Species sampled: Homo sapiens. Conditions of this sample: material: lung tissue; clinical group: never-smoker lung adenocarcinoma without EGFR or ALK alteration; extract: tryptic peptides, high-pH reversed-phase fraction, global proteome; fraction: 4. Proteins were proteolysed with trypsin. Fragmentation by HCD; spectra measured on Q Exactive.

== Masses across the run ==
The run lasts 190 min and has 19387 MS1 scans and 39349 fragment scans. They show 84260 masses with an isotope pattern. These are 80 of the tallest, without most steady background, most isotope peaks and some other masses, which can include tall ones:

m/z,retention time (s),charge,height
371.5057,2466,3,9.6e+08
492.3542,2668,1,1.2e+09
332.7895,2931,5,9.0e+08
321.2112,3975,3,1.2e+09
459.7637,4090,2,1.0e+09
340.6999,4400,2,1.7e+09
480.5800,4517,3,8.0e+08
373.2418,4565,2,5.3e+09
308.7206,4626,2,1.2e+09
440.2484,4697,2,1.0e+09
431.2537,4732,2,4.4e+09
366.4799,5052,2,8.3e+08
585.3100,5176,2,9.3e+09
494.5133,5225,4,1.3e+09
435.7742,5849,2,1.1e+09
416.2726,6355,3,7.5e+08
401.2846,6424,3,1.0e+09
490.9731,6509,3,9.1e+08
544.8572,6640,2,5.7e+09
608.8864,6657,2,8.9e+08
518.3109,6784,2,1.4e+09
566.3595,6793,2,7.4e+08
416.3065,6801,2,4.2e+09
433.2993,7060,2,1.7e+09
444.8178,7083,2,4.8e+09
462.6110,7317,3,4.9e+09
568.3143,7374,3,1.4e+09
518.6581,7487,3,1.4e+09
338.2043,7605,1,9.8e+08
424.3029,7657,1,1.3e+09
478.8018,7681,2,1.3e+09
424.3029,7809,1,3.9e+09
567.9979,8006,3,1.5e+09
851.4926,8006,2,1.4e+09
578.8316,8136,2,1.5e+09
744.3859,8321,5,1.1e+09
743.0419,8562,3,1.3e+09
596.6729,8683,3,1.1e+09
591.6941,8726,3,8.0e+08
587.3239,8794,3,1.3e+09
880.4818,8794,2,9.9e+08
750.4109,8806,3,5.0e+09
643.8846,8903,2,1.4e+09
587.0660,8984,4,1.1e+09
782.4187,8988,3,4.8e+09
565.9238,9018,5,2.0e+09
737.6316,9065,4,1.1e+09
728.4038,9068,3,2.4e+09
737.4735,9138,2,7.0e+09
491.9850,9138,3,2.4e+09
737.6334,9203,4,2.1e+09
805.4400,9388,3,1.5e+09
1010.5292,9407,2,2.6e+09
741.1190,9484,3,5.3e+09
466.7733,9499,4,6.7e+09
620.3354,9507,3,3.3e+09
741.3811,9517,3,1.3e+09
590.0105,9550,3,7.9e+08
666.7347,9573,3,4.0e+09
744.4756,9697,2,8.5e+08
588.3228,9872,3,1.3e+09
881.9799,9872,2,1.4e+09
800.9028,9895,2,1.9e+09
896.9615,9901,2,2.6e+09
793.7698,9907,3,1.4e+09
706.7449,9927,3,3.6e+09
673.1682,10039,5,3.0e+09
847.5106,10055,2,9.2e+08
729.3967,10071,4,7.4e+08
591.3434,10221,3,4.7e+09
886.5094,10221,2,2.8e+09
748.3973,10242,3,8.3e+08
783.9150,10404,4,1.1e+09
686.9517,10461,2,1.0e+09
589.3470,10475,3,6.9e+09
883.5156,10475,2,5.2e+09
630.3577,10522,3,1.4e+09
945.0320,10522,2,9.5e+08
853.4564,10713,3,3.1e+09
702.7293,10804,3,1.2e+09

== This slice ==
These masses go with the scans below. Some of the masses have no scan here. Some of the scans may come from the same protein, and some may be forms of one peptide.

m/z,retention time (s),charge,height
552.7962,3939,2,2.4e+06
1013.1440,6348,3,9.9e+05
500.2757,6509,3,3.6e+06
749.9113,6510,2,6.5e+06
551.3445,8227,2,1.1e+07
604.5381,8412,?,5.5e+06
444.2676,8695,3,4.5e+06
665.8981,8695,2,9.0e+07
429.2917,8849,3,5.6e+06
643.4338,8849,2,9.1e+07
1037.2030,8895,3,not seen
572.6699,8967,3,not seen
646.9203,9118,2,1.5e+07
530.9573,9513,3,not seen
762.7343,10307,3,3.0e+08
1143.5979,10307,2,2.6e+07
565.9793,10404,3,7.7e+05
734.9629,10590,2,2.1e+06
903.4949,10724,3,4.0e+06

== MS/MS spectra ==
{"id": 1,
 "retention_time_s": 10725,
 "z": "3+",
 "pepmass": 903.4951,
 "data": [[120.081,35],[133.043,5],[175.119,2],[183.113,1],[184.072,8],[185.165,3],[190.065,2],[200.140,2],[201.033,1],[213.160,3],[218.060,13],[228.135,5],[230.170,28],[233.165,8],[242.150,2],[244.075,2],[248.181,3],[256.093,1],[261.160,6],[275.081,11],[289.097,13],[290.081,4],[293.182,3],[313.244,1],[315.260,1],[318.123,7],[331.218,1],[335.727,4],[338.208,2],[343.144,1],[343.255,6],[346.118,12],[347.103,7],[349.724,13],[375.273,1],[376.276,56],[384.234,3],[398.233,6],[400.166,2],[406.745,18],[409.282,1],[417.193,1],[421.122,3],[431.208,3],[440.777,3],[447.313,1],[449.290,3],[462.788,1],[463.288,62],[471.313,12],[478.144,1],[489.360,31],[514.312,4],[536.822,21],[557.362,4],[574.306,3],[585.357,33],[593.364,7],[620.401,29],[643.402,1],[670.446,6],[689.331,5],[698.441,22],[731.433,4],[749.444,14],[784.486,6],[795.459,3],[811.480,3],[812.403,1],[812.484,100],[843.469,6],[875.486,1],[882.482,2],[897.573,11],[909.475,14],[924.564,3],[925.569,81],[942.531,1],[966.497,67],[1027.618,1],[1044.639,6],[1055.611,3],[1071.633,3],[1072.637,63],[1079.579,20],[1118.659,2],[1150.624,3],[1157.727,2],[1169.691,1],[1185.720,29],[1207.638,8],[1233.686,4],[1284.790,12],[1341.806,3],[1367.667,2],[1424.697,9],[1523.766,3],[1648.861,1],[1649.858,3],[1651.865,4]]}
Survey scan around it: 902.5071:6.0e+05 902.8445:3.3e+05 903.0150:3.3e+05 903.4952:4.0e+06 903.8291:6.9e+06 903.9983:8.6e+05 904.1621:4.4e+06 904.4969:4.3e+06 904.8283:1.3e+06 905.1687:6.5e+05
Peak annotations: [(120.081, "imm F"), (133.043, "imm C(cam)"), (185.165, "LV-CO internal"), (190.065, "GC(cam)-CO internal"), (200.140, "NL-CO internal"), (213.160, "LV internal"), (218.060, "GC(cam) internal"), (228.135, "NL internal"), (230.170, "cleaved tag"), (233.165, "IF-CO internal"), (242.150, "GAI internal"), (261.160, "IF internal"), (275.081, "GC(cam)G internal"), (289.097, "C(cam)GA internal"), (290.081, "C(cam)E internal"), (315.260, "a1"), (343.255, "b1"), (346.118, "GC(cam)GA internal"), (347.103, "GC(cam)E internal"), (376.276, "y1"), (421.122, "C(cam)EM internal"), (471.313, "b2"), (478.144, "GC(cam)EM internal"), (489.360, "y2"), (557.362, "a3"), (585.357, "b3"), (620.401, "y3"), (670.446, "a4"), (698.441, "b4"), (731.433, "y4-H2O"), (749.444, "y4"), (784.486, "a5"), (795.459, "b5-NH3"), (812.484, "b5"), (897.573, "a6"), (909.475, "y5"), (925.569, "b6"), (966.497, "y6"), (1044.639, "a7"), (1055.611, "b7-NH3"), (1072.637, "b7"), (1079.579, "y7"), (1150.624, "y8"), (1157.727, "a8"), (1185.720, "b8"), (1207.638, "y9"), (1284.790, "b9"), (1341.806, "b10"), (1367.667, "y10"), (1424.697, "y11"), (1523.766, "y12")]
Putative peptide: (tmt)-LQNLNIFLVGC(cam)GAIGC(cam)EMLK(tmt) (confidence 99%)

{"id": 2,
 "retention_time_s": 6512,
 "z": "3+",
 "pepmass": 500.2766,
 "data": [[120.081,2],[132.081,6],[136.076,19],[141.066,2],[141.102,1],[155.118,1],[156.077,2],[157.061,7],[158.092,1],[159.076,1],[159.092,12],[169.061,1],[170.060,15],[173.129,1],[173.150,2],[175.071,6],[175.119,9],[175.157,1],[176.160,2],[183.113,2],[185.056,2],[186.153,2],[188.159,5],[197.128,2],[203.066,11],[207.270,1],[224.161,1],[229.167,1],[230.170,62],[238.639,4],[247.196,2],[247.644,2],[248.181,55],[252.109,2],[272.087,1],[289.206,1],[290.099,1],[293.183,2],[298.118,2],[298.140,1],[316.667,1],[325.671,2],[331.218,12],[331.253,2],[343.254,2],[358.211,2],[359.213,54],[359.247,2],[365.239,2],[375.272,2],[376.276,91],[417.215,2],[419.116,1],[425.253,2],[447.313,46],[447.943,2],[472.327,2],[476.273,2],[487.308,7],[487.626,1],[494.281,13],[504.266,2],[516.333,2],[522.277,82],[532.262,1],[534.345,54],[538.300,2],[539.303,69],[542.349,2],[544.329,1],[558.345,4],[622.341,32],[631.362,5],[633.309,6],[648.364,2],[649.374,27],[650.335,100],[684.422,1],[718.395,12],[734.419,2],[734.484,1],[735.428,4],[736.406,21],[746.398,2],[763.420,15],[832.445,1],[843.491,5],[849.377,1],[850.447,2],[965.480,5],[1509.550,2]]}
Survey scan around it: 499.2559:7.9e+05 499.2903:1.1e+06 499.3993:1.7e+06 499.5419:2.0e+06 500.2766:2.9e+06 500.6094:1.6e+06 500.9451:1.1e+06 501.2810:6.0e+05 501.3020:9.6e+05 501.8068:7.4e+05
Peak annotations: [(136.076, "imm Y"), (141.066, "SA-H2O internal"), (159.076, "SA internal"), (175.071, "SD-CO internal"), (185.056, "SD-H2O internal"), (203.066, "SD internal"), (224.161, "y2 2+"), (230.170, "cleaved tag"), (272.087, "SDS-H2O internal"), (290.099, "SDS internal"), (331.218, "a1"), (359.213, "b1"), (359.247, "y1-NH3"), (376.276, "y1"), (425.253, "y6 2+"), (447.313, "y2"), (504.266, "b2-H2O"), (516.333, "y3-H2O"), (522.277, "b2"), (534.345, "y3"), (622.341, "a3"), (631.362, "y4-H2O"), (633.309, "b3-NH3"), (649.374, "y4"), (650.335, "b3"), (718.395, "y5-H2O"), (735.428, "a4"), (736.406, "y5"), (746.398, "b4-NH3"), (763.420, "b4"), (832.445, "b5-H2O"), (850.447, "b5"), (965.480, "b6")]
Putative peptide: (tmt)-EYQLSDSAK(tmt) (confidence 99%)

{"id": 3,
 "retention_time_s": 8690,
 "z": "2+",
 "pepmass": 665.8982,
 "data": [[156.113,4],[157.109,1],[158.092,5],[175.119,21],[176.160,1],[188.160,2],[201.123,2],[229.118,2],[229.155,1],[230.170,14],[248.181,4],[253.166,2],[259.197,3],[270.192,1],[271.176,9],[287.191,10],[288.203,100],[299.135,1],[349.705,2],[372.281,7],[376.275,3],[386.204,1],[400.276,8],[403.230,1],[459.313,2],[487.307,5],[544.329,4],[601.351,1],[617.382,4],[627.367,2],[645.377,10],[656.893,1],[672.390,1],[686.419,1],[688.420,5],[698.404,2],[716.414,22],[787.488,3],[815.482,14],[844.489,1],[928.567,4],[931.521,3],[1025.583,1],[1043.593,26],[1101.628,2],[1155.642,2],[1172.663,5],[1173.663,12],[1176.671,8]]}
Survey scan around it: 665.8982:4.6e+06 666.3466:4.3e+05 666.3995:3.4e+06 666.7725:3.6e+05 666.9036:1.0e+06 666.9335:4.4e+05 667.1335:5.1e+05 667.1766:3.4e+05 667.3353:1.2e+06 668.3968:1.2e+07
Peak annotations: [(157.109, "y1-H2O"), (158.092, "y1-NH3"), (175.119, "y1"), (201.123, "LS internal"), (229.118, "LD internal"), (230.170, "cleaved tag"), (259.197, "a1"), (270.192, "y2-H2O"), (271.176, "y2-NH3"), (287.191, "b1"), (288.203, "y2"), (372.281, "a2"), (386.204, "y3-NH3"), (400.276, "b2"), (403.230, "y3"), (459.313, "a3"), (487.307, "b3"), (544.329, "b4"), (617.382, "a5"), (627.367, "b5-H2O"), (645.377, "b5"), (656.893, "precursor-H2O 2+"), (686.419, "y6"), (688.420, "a6"), (698.404, "b6-H2O"), (716.414, "b6"), (787.488, "a7"), (815.482, "b7"), (844.489, "y8"), (928.567, "b8"), (931.521, "y9"), (1025.583, "b9-H2O"), (1043.593, "b9")]
Putative peptide: (tmt)-GLSGTAVLDLR (confidence 99%)

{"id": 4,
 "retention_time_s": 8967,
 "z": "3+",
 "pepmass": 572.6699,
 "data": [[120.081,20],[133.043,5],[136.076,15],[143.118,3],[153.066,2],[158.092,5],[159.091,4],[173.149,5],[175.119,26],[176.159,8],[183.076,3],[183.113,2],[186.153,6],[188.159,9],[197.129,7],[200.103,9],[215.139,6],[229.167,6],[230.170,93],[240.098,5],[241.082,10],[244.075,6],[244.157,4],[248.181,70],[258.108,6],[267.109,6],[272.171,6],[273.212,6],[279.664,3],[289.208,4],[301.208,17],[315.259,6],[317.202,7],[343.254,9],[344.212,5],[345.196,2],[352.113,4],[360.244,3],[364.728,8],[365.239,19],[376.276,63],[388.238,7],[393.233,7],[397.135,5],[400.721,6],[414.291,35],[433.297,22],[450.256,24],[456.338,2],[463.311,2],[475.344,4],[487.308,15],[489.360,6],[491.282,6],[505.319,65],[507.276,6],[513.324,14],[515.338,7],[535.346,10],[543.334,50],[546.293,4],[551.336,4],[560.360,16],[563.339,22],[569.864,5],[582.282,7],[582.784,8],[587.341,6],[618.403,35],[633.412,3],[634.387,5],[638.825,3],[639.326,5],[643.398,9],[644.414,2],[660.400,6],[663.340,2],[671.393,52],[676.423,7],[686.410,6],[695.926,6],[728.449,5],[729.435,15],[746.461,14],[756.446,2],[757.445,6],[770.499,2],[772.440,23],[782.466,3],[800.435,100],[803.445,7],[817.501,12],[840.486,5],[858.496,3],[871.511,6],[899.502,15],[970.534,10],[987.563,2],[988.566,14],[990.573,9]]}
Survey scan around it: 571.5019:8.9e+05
Peak annotations: [(200.103, "AQ internal"), (230.170, "cleaved tag"), (240.098, "EQ-H2O internal"), (244.157, "y2-H2O 2+"), (258.108, "EQ internal"), (273.212, "a1"), (301.208, "b1"), (364.728, "y4-H2O 2+"), (376.276, "y1"), (414.291, "b2"), (487.308, "y2-H2O"), (505.319, "y2"), (515.338, "a3"), (543.334, "b3"), (587.341, "y8 2+"), (618.403, "y3"), (643.398, "a4"), (671.393, "b4"), (728.449, "y4-H2O"), (729.435, "y4-NH3"), (746.461, "y4"), (772.440, "a5"), (800.435, "b5"), (817.501, "y5"), (858.496, "precursor 2+"), (871.511, "a6"), (899.502, "b6"), (970.534, "b7")]
Putative peptide: (tmt)-ALEQEVAQLEK(tmt) (confidence 99%)

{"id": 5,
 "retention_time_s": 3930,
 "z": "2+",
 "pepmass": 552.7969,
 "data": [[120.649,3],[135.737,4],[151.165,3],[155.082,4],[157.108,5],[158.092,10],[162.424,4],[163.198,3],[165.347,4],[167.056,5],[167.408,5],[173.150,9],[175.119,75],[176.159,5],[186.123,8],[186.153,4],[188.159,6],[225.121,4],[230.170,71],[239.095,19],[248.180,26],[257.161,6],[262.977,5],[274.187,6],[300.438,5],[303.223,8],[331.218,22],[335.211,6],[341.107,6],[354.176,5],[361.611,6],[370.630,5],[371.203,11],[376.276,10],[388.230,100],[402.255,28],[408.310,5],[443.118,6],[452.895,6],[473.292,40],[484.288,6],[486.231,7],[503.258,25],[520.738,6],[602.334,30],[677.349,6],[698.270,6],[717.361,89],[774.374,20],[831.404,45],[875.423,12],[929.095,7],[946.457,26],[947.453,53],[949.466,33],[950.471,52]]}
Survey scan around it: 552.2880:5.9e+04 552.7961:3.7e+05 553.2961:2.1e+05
Peak annotations: [(157.108, "y1-H2O"), (158.092, "y1-NH3"), (175.119, "y1"), (230.170, "cleaved tag"), (257.161, "y2-NH3"), (274.187, "y2"), (303.223, "a1"), (331.218, "b1"), (371.203, "y3-NH3"), (388.230, "y3"), (402.255, "b2"), (473.292, "b3"), (486.231, "y4-NH3"), (503.258, "y4"), (602.334, "b4"), (717.361, "b5"), (774.374, "y7"), (831.404, "b6")]
Putative peptide: (tmt)-TAAEDNVR (confidence 99%)

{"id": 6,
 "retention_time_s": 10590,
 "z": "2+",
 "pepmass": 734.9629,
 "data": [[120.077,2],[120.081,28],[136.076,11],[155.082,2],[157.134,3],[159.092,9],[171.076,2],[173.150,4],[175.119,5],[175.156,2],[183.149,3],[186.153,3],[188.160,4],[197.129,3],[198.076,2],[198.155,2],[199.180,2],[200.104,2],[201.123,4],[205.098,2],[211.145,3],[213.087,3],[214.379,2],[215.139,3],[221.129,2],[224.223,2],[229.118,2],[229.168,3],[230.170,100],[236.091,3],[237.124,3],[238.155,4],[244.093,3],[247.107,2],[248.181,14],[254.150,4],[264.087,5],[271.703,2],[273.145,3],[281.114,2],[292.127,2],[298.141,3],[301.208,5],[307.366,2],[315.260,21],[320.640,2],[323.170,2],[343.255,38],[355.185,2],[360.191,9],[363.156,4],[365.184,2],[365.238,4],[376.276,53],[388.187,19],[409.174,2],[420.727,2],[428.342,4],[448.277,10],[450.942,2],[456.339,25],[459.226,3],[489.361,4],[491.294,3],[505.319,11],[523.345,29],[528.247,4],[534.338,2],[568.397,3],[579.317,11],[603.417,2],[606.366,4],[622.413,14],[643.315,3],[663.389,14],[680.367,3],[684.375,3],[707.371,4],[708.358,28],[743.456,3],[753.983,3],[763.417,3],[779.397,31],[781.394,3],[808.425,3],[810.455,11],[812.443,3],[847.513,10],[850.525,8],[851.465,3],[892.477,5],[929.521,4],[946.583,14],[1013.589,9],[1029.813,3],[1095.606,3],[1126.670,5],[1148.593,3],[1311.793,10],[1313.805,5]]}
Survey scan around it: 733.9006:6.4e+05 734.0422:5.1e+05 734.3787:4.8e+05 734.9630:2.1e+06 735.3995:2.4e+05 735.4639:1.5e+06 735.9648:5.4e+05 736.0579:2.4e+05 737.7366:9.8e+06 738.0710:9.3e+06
Peak annotations: [(120.081, "imm F"), (136.076, "imm Y"), (230.170, "cleaved tag"), (315.260, "a1"), (343.255, "b1"), (376.276, "y1"), (428.342, "a2"), (456.339, "b2"), (523.345, "y2"), (622.413, "y3"), (847.513, "b5"), (850.525, "y5"), (946.583, "b6"), (1013.589, "y6"), (1126.670, "y7")]
Putative peptide: (tmt)-LLYDIVFK(tmt) (confidence 98%)

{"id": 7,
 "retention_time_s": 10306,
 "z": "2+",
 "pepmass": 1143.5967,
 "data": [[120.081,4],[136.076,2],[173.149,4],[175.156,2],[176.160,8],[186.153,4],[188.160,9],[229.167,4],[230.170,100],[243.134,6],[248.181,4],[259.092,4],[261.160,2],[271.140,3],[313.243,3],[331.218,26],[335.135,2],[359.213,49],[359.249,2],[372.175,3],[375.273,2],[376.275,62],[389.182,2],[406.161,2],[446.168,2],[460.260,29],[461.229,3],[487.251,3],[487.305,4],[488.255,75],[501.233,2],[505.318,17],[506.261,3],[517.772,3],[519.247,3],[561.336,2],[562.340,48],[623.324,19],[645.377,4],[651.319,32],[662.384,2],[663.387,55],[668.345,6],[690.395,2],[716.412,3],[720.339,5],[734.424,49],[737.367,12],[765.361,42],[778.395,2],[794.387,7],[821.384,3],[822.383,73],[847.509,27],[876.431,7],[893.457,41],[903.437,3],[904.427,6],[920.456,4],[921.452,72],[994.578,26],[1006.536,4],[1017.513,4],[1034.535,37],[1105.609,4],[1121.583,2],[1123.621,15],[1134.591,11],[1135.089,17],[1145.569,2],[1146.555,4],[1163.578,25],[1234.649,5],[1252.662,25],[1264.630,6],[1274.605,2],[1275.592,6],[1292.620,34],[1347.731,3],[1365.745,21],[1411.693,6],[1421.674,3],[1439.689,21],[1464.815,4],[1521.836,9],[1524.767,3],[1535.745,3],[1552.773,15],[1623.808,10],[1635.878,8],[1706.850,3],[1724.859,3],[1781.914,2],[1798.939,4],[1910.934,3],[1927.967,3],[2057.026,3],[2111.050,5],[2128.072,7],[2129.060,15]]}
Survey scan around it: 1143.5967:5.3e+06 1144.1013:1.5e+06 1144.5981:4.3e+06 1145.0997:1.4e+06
Peak annotations: [(120.081, "imm F"), (136.076, "imm Y"), (230.170, "cleaved tag"), (243.134, "IE internal"), (259.092, "EE internal"), (261.160, "FL internal"), (271.140, "NGV internal"), (331.218, "a1"), (335.135, "YNG internal"), (359.213, "b1"), (359.249, "y1-NH3"), (372.175, "IEE internal"), (376.275, "y1"), (406.161, "EEF internal"), (460.260, "a2"), (487.305, "y2-H2O"), (488.255, "b2"), (505.318, "y2"), (519.247, "IEEF internal"), (562.340, "y3"), (623.324, "a3"), (645.377, "y4-H2O"), (651.319, "b3"), (663.387, "y4"), (716.412, "y5-H2O"), (734.424, "y5"), (737.367, "a4"), (765.361, "b4"), (794.387, "a5"), (822.383, "b5"), (847.509, "y6"), (893.457, "a6"), (903.437, "b6-H2O"), (904.427, "b6-NH3"), (921.452, "b6"), (994.578, "y7"), (1006.536, "a7"), (1017.513, "b7-NH3"), (1034.535, "b7"), (1105.609, "y8-H2O"), (1123.621, "y8"), (1134.591, "precursor-H2O 2+"), (1135.089, "precursor-NH3 2+"), (1145.569, "b8-H2O"), (1146.555, "b8-NH3"), (1163.578, "b8"), (1234.649, "y9-H2O"), (1252.662, "y9"), (1264.630, "a9"), (1274.605, "b9-H2O"), (1275.592, "b9-NH3"), (1292.620, "b9"), (1347.731, "y10-H2O"), (1365.745, "y10"), (1411.693, "a10"), (1421.674, "b10-H2O"), (1439.689, "b10"), (1464.815, "y11"), (1521.836, "y12"), (1535.745, "b11-NH3"), (1552.773, "b11"), (1623.808, "b12"), (1635.878, "y13"), (1706.850, "b13-H2O"), (1724.859, "b13"), (1798.939, "y14"), (1910.934, "b15")]
Putative peptide: (tmt)-EEYNGVIEEFLATGEK(tmt) (confidence 99%)

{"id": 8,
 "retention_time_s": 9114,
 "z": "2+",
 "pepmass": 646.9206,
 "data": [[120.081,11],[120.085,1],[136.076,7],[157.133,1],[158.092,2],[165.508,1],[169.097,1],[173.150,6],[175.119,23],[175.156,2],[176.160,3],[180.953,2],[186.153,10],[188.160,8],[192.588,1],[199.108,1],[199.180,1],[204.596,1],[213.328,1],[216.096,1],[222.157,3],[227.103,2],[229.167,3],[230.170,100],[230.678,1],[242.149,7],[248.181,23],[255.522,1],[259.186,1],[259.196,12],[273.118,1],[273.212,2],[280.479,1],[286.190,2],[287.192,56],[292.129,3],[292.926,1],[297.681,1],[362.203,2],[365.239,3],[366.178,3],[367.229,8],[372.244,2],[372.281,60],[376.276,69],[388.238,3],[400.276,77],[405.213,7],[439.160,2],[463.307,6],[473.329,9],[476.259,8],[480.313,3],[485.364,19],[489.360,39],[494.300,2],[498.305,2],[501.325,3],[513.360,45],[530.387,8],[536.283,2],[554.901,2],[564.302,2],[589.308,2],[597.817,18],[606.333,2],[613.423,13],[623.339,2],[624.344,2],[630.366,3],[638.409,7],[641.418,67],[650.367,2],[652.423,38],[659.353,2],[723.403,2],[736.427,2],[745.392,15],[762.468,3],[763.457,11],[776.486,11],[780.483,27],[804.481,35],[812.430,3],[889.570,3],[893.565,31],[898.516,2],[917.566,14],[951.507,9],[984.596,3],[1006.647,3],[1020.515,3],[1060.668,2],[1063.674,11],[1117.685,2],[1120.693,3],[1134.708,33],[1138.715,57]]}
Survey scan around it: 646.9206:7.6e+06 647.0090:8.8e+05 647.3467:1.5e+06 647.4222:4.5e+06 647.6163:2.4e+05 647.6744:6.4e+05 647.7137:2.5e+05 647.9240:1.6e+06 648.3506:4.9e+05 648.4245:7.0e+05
Peak annotations: [(136.076, "imm Y"), (230.170, "cleaved tag"), (242.149, "IQ internal"), (259.196, "a1"), (287.192, "b1"), (292.129, "QY internal"), (372.281, "a2"), (376.276, "y1"), (400.276, "b2"), (405.213, "IQY internal"), (485.364, "a3"), (489.360, "y2"), (513.360, "b3"), (613.423, "a4"), (638.409, "precursor-NH3 2+"), (641.418, "b4"), (652.423, "y3"), (762.468, "y4-H2O"), (763.457, "y4-NH3"), (776.486, "a5"), (780.483, "y4"), (804.481, "b5"), (889.570, "a6"), (893.565, "y5"), (917.566, "b6"), (1006.647, "y6")]
Putative peptide: (tmt)-GIIQYLK(tmt) (confidence 99%)

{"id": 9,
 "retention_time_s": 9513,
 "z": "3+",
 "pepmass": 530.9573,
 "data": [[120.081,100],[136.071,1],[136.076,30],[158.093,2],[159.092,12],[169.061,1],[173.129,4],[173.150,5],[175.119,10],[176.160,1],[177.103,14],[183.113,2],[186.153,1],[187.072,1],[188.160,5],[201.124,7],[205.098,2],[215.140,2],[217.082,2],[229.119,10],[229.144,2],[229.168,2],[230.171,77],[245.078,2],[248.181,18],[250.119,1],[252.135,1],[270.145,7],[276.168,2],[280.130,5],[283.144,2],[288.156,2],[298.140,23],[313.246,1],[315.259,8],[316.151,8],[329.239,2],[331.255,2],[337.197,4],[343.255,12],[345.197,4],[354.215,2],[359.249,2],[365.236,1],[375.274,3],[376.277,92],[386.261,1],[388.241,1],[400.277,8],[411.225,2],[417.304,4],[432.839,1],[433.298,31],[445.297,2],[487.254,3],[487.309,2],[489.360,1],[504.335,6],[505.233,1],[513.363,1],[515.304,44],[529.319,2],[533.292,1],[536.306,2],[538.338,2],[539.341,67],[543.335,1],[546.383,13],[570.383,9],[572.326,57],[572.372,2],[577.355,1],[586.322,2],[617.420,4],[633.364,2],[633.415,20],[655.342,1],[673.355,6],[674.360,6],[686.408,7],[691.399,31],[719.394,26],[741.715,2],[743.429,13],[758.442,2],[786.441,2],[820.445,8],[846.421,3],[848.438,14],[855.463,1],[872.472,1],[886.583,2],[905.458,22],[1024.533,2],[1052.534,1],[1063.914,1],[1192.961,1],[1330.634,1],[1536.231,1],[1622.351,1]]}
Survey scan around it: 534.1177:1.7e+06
Peak annotations: [(120.081, "imm F"), (136.076, "imm Y"), (169.061, "EG-H2O internal"), (177.103, "GF-CO internal"), (187.072, "EG internal"), (205.098, "GF internal"), (230.171, "cleaved tag"), (315.259, "a1"), (343.255, "b1"), (359.249, "y1-NH3"), (376.277, "y1"), (400.277, "b2"), (487.309, "a3"), (515.304, "b3"), (539.341, "y2"), (572.326, "b4"), (686.408, "y3"), (691.399, "a5"), (719.394, "b5"), (743.429, "y4"), (820.445, "a6"), (848.438, "b6"), (872.472, "y5"), (905.458, "b7"), (1024.533, "a8"), (1052.534, "b8")]
Putative peptide: (tmt)-LGDGFEGFYK(tmt) (confidence 99%)

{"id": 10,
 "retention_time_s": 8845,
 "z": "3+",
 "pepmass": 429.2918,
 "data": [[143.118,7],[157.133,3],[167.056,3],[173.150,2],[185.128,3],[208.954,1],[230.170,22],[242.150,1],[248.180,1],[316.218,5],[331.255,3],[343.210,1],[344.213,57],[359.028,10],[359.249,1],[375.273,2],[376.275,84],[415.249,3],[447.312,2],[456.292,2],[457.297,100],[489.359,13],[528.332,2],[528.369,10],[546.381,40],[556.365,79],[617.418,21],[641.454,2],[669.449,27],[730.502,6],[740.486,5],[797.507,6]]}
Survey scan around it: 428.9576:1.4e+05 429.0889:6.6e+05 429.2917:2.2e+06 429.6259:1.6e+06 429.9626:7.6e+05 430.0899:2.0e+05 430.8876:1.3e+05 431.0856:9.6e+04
Peak annotations: [(157.133, "LA-CO internal"), (185.128, "LA internal"), (230.170, "cleaved tag"), (242.150, "LAG internal"), (316.218, "a1"), (344.213, "b1"), (359.249, "y1-NH3"), (376.275, "y1"), (457.297, "b2"), (489.359, "y2"), (528.369, "a3"), (546.381, "y3"), (556.365, "b3"), (617.418, "y4"), (641.454, "a4"), (669.449, "b4"), (730.502, "y5"), (740.486, "b5"), (797.507, "b6")]
Putative peptide: (tmt)-NLVLAGIK(tmt) (confidence 99%)

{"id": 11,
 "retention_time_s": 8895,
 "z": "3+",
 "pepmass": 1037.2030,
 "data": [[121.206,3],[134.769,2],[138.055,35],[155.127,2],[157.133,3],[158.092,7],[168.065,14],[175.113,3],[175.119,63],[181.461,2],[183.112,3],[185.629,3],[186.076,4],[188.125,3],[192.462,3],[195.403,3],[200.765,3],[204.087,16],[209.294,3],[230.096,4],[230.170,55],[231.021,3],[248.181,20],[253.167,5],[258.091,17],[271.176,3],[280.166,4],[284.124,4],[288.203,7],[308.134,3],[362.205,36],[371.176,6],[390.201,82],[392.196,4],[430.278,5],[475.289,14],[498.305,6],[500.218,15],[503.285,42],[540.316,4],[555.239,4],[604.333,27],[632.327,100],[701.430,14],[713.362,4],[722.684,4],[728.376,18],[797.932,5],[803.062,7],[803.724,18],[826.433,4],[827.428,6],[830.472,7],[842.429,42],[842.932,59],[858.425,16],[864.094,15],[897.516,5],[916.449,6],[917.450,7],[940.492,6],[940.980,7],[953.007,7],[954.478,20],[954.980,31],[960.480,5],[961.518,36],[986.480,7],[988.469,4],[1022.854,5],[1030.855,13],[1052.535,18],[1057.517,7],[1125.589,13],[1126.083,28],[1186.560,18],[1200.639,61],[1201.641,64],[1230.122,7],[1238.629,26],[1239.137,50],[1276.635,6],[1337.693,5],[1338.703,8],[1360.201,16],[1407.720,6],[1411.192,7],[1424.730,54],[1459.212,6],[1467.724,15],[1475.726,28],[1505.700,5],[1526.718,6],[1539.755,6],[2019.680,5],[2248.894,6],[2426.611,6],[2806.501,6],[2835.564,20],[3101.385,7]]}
Peak annotations: [(158.092, "y1-NH3"), (175.119, "y1"), (230.096, "PC(cam)-CO internal"), (230.170, "cleaved tag"), (258.091, "PC(cam) internal"), (271.176, "y2-NH3"), (284.124, "PEG internal"), (288.203, "y2"), (362.205, "a1"), (371.176, "PC(cam)L internal"), (390.201, "b1"), (430.278, "y4"), (475.289, "a2"), (498.305, "LRLD internal"), (500.218, "PC(cam)LE internal"), (503.285, "b2"), (555.239, "PEGAAE internal"), (604.333, "a3"), (632.327, "b3"), (701.430, "y7"), (728.376, "b11 2+"), (830.472, "y8"), (842.429, "b13 2+"), (842.932, "b13 2+ M+1"), (858.425, "b5"), (953.007, "y17-NH3 2+"), (954.478, "b15 2+"), (954.980, "b15 2+ M+1"), (961.518, "y17 2+"), (986.480, "b7"), (1030.855, "precursor-NH3 3+"), (1057.517, "b8"), (1125.589, "y21 2+"), (1126.083, "y21 2+ M+1"), (1186.560, "b9"), (1200.639, "y11"), (1201.641, "y11 M+1"), (1230.122, "y23-NH3 2+"), (1238.629, "y23 2+"), (1239.137, "y23 2+ M+1"), (1337.693, "y12"), (1338.703, "y12 M+1"), (1424.730, "y13"), (1539.755, "y14")]
Putative peptide: (tmt)-C(cam)LEPEGAAELRLDSHPC(cam)LEVTAAALR via the M+2 peak (confidence 99%)

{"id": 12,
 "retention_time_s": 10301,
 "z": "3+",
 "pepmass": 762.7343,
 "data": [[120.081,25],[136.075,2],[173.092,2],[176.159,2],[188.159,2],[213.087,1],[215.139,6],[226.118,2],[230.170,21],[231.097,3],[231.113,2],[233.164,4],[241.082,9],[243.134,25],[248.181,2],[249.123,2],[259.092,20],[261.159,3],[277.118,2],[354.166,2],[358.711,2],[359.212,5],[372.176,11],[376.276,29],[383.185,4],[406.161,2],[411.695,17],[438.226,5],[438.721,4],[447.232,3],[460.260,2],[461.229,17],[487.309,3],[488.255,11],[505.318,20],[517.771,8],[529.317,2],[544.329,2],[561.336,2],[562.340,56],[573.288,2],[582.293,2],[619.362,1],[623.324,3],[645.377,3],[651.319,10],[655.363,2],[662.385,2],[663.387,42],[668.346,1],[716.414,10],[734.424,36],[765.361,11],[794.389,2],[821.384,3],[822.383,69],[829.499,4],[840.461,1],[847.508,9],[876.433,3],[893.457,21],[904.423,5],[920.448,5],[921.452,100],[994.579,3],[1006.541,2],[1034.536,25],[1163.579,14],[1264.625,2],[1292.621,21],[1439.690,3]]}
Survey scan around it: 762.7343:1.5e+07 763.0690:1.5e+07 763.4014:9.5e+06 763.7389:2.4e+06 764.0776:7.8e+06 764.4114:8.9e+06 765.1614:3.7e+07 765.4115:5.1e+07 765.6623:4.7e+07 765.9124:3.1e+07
Same neutral mass as scan 7, in a different charge state and at about the same time. Recurring here: that scan's b10, y1, y2, y3, y4, y5, y6 and y7.
Peak annotations: [(120.081, "imm F"), (136.075, "imm Y"), (173.092, "AT internal"), (215.139, "IE-CO internal"), (230.170, "cleaved tag"), (231.097, "EE-CO internal"), (233.164, "FL-CO internal"), (241.082, "EE-H2O internal"), (243.134, "IE internal"), (249.123, "EF-CO internal"), (259.092, "EE internal"), (261.159, "FL internal"), (277.118, "EF internal"), (354.166, "IEE-H2O internal"), (358.711, "y5-H2O 2+"), (359.212, "b1"), (372.176, "IEE internal"), (376.276, "y1"), (406.161, "EEF internal"), (460.260, "a2"), (487.309, "y2-H2O"), (488.255, "b2"), (505.318, "y2"), (544.329, "y3-H2O"), (562.340, "y3"), (623.324, "a3"), (645.377, "y4-H2O"), (651.319, "b3"), (663.387, "y4"), (716.414, "y5-H2O"), (734.424, "y5"), (765.361, "b4"), (794.389, "a5"), (822.383, "b5"), (829.499, "y6-H2O"), (847.508, "y6"), (893.457, "a6"), (904.423, "b6-NH3"), (921.452, "b6"), (994.579, "y7"), (1006.541, "a7"), (1034.536, "b7"), (1163.579, "b8"), (1264.625, "a9"), (1292.621, "b9"), (1439.690, "b10")]
Putative peptide: (tmt)-EEYNGVIEEFLATGEK(tmt) (confidence 99%)

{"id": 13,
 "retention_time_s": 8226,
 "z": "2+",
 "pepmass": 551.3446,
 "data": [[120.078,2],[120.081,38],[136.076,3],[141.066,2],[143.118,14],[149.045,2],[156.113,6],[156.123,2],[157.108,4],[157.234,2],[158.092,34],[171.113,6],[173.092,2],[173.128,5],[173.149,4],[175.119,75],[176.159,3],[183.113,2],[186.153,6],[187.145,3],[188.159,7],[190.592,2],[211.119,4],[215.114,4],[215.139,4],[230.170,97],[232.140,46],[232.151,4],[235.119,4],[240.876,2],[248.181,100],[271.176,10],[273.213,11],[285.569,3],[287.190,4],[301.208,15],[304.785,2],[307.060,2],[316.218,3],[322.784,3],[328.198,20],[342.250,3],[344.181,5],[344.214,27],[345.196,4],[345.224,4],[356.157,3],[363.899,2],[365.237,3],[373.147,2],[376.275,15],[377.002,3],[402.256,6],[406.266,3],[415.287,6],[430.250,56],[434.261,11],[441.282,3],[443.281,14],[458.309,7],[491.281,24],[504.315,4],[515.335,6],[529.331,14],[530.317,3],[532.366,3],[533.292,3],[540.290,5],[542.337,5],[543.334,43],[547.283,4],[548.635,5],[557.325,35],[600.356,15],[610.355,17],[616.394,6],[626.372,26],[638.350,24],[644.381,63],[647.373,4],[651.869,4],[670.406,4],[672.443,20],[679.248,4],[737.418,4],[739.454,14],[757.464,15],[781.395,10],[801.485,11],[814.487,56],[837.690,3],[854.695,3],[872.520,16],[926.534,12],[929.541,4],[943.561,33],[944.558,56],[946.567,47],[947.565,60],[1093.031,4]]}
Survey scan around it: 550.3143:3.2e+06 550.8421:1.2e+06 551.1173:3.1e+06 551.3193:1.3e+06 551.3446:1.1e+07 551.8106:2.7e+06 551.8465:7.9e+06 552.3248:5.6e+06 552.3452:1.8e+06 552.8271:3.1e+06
Peak annotations: [(157.108, "y1-H2O"), (158.092, "y1-NH3"), (175.119, "y1"), (230.170, "cleaved tag"), (271.176, "y2-NH3"), (273.213, "a1"), (301.208, "b1"), (328.198, "y3-NH3"), (344.181, "ELT internal"), (345.224, "y3"), (402.256, "a2"), (430.250, "b2"), (441.282, "y4-NH3"), (458.309, "y4"), (515.335, "a3"), (542.337, "precursor-H2O 2+"), (543.334, "b3"), (626.372, "b4-H2O"), (644.381, "b4"), (672.443, "y6"), (739.454, "b5-H2O"), (757.464, "b5"), (801.485, "y7"), (814.487, "b6")]
Putative peptide: (tmt)-AELTLGLR (confidence 99%)

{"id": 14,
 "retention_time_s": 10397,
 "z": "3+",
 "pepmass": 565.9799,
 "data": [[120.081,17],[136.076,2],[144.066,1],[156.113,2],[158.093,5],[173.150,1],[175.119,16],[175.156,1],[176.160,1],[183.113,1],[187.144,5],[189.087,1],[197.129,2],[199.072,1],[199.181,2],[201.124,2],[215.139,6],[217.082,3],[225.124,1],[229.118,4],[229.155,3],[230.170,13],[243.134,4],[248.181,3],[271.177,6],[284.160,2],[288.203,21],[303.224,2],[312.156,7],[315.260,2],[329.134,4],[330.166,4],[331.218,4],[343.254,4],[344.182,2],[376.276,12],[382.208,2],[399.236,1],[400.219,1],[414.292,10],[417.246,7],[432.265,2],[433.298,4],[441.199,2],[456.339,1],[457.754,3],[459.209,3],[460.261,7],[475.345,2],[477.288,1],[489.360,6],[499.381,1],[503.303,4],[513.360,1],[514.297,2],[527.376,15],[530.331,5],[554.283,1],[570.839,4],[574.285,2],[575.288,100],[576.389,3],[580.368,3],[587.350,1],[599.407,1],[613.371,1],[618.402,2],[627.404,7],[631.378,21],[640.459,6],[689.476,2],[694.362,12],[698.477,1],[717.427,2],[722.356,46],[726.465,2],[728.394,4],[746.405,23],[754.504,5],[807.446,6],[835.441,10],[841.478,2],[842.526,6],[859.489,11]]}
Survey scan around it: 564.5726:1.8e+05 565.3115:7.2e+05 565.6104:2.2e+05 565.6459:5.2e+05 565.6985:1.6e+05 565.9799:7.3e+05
Peak annotations: [(120.081, "imm F"), (158.093, "y1-NH3"), (175.119, "y1"), (187.144, "TL-CO internal"), (189.087, "DT-CO internal"), (197.129, "TL-H2O internal"), (199.072, "DT-H2O internal"), (201.124, "ID-CO internal"), (215.139, "TL internal"), (217.082, "DT internal"), (225.124, "LE-H2O internal"), (229.118, "ID internal"), (230.170, "cleaved tag"), (243.134, "LE internal"), (271.177, "y2-NH3"), (288.203, "y2"), (303.224, "a1"), (312.156, "IDT-H2O internal"), (330.166, "IDT internal"), (331.218, "b1"), (344.182, "TLE internal"), (399.236, "y3-H2O"), (400.219, "y3-NH3"), (417.246, "y3"), (432.265, "a2"), (459.209, "DTLE internal"), (460.261, "b2"), (530.331, "y4"), (575.288, "b3"), (613.371, "y5-H2O"), (631.378, "y5"), (694.362, "a4"), (722.356, "b4"), (728.394, "y6-H2O"), (746.405, "y6"), (807.446, "a5"), (835.441, "b5"), (841.478, "y7-H2O"), (859.489, "y7")]
Putative peptide: (tmt)-TEDFIIDTLELR via the M+2 peak (confidence 99%)

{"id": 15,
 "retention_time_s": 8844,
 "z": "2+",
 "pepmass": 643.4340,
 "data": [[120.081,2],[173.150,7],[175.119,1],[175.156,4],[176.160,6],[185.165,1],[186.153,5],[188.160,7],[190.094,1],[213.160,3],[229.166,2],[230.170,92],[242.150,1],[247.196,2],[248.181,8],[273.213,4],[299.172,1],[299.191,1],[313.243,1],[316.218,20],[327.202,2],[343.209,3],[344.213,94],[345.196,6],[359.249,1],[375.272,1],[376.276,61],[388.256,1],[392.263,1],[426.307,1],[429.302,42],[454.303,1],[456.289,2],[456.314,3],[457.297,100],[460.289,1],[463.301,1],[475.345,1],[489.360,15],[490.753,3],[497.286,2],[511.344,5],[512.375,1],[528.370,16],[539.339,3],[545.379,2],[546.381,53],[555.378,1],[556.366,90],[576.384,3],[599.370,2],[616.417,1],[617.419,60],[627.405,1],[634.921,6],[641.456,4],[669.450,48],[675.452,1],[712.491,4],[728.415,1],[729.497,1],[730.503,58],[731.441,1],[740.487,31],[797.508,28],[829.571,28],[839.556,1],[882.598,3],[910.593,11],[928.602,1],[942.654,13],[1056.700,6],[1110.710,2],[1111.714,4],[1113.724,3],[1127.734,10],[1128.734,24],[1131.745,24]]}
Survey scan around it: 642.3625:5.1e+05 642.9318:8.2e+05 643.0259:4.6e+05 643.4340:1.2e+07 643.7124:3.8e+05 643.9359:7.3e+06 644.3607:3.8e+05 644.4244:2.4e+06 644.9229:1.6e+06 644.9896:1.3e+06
The same neutral mass as scan 10, at another charge and at about the same time. The peaks in common include scan 10's b4, b5, b6, y1, y2, y3, y4 and y5.
Peak annotations: [(185.165, "LV-CO internal"), (213.160, "LV internal"), (230.170, "cleaved tag"), (242.150, "LAG internal"), (316.218, "a1"), (344.213, "b1"), (359.249, "y1-NH3"), (376.276, "y1"), (429.302, "a2"), (457.297, "b2"), (489.360, "y2"), (528.370, "a3"), (539.339, "b3-NH3"), (546.381, "y3"), (556.366, "b3"), (617.419, "y4"), (634.921, "precursor-NH3 2+"), (641.456, "a4"), (669.450, "b4"), (712.491, "a5"), (730.503, "y5"), (740.487, "b5"), (797.508, "b6"), (829.571, "y6"), (882.598, "a7"), (910.593, "b7"), (942.654, "y7")]
Putative peptide: (tmt)-NLVLAGIK(tmt) (confidence 99%)

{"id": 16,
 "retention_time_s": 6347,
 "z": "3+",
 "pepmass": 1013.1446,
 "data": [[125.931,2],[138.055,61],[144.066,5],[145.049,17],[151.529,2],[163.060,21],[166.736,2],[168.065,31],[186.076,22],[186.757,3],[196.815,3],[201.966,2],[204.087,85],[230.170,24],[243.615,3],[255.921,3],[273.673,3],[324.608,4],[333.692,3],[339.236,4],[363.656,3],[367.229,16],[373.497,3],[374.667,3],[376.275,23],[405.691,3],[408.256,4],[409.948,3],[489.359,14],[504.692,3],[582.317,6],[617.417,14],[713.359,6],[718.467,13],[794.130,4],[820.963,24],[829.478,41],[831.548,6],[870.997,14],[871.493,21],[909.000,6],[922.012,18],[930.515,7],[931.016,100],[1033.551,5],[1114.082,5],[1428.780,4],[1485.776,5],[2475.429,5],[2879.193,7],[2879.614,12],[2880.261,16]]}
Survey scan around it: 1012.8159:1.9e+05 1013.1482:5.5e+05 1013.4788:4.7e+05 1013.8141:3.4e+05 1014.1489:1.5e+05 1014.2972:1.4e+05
Peak annotations: [(138.055, "oxonium HexNAc fragment"), (144.066, "oxonium HexNAc fragment"), (168.065, "oxonium HexNAc-2H2O"), (186.076, "oxonium HexNAc-H2O"), (204.087, "oxonium HexNAc"), (230.170, "cleaved tag"), (339.236, "a1"), (367.229, "b1"), (376.275, "y1"), (405.691, "b5-NH3 2+"), (489.359, "y2"), (582.317, "b3"), (617.417, "y3"), (713.359, "b4"), (718.467, "y4"), (829.478, "Y0 2+"), (831.548, "y5"), (931.016, "Y1 2+")]
Putative peptide: (tmt)-HTNMN(HexNAc2Hex6)LTQLK(tmt) via the M+1 peak (confidence 90%)

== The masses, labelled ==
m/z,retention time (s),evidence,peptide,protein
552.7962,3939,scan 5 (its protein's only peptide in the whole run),(tmt)-TAAEDNVR,FYCO1 (rests on one peptide)
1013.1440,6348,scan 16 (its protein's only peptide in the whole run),(tmt)-HTNMN(HexNAc2Hex6)LTQLK(tmt) via the M+1 peak,PON2 (rests on one peptide)
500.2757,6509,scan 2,(tmt)-EYQLSDSAK(tmt),GNA11 (or a close relative)
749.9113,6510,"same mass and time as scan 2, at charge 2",(tmt)-EYQLSDSAK(tmt),GNA11 (or a close relative)
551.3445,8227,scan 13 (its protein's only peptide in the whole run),(tmt)-AELTLGLR,SMTN (rests on one peptide)
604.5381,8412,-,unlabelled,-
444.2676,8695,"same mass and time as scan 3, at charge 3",(tmt)-GLSGTAVLDLR,RNPEP
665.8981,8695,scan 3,(tmt)-GLSGTAVLDLR,RNPEP
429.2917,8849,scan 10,(tmt)-NLVLAGIK(tmt),UBA6
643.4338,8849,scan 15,(tmt)-NLVLAGIK(tmt),UBA6
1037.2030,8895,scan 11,(tmt)-C(cam)LEPEGAAELRLDSHPC(cam)LEVTAAALR via the M+2 peak,RNPEP
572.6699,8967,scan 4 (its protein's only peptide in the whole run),(tmt)-ALEQEVAQLEK(tmt),CCDC88C (rests on one peptide)
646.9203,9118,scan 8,(tmt)-GIIQYLK(tmt),ERAP2
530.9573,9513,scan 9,(tmt)-LGDGFEGFYK(tmt),ERAP2
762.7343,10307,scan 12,(tmt)-EEYNGVIEEFLATGEK(tmt),RNPEP
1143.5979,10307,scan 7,(tmt)-EEYNGVIEEFLATGEK(tmt),RNPEP
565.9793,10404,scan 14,(tmt)-TEDFIIDTLELR via the M+2 peak,EXOSC10
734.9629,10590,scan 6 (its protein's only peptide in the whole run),(tmt)-LLYDIVFK(tmt),SP100 (rests on one peptide)
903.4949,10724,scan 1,(tmt)-LQNLNIFLVGC(cam)GAIGC(cam)EMLK(tmt),UBA6

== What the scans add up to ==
- Scans 1, 10 and 15: 2 peptides of Ubiquitin-like modifier-activating enzyme 6 (UBA6, A0AVT1). These scans cover residues 79-86 and 458-477 of its 1052 residues.
- Scans 3, 7, 11 and 12: 3 peptides of Aminopeptidase B (RNPEP, Q9H4A4). These scans cover residues 58-94 and 261-276 of its 650 residues.
- Scans 8 and 9: 2 peptides of Endoplasmic reticulum aminopeptidase 2 (ERAP2, Q6P179). These scans cover residues 172-181 and 477-483 of its 960 residues.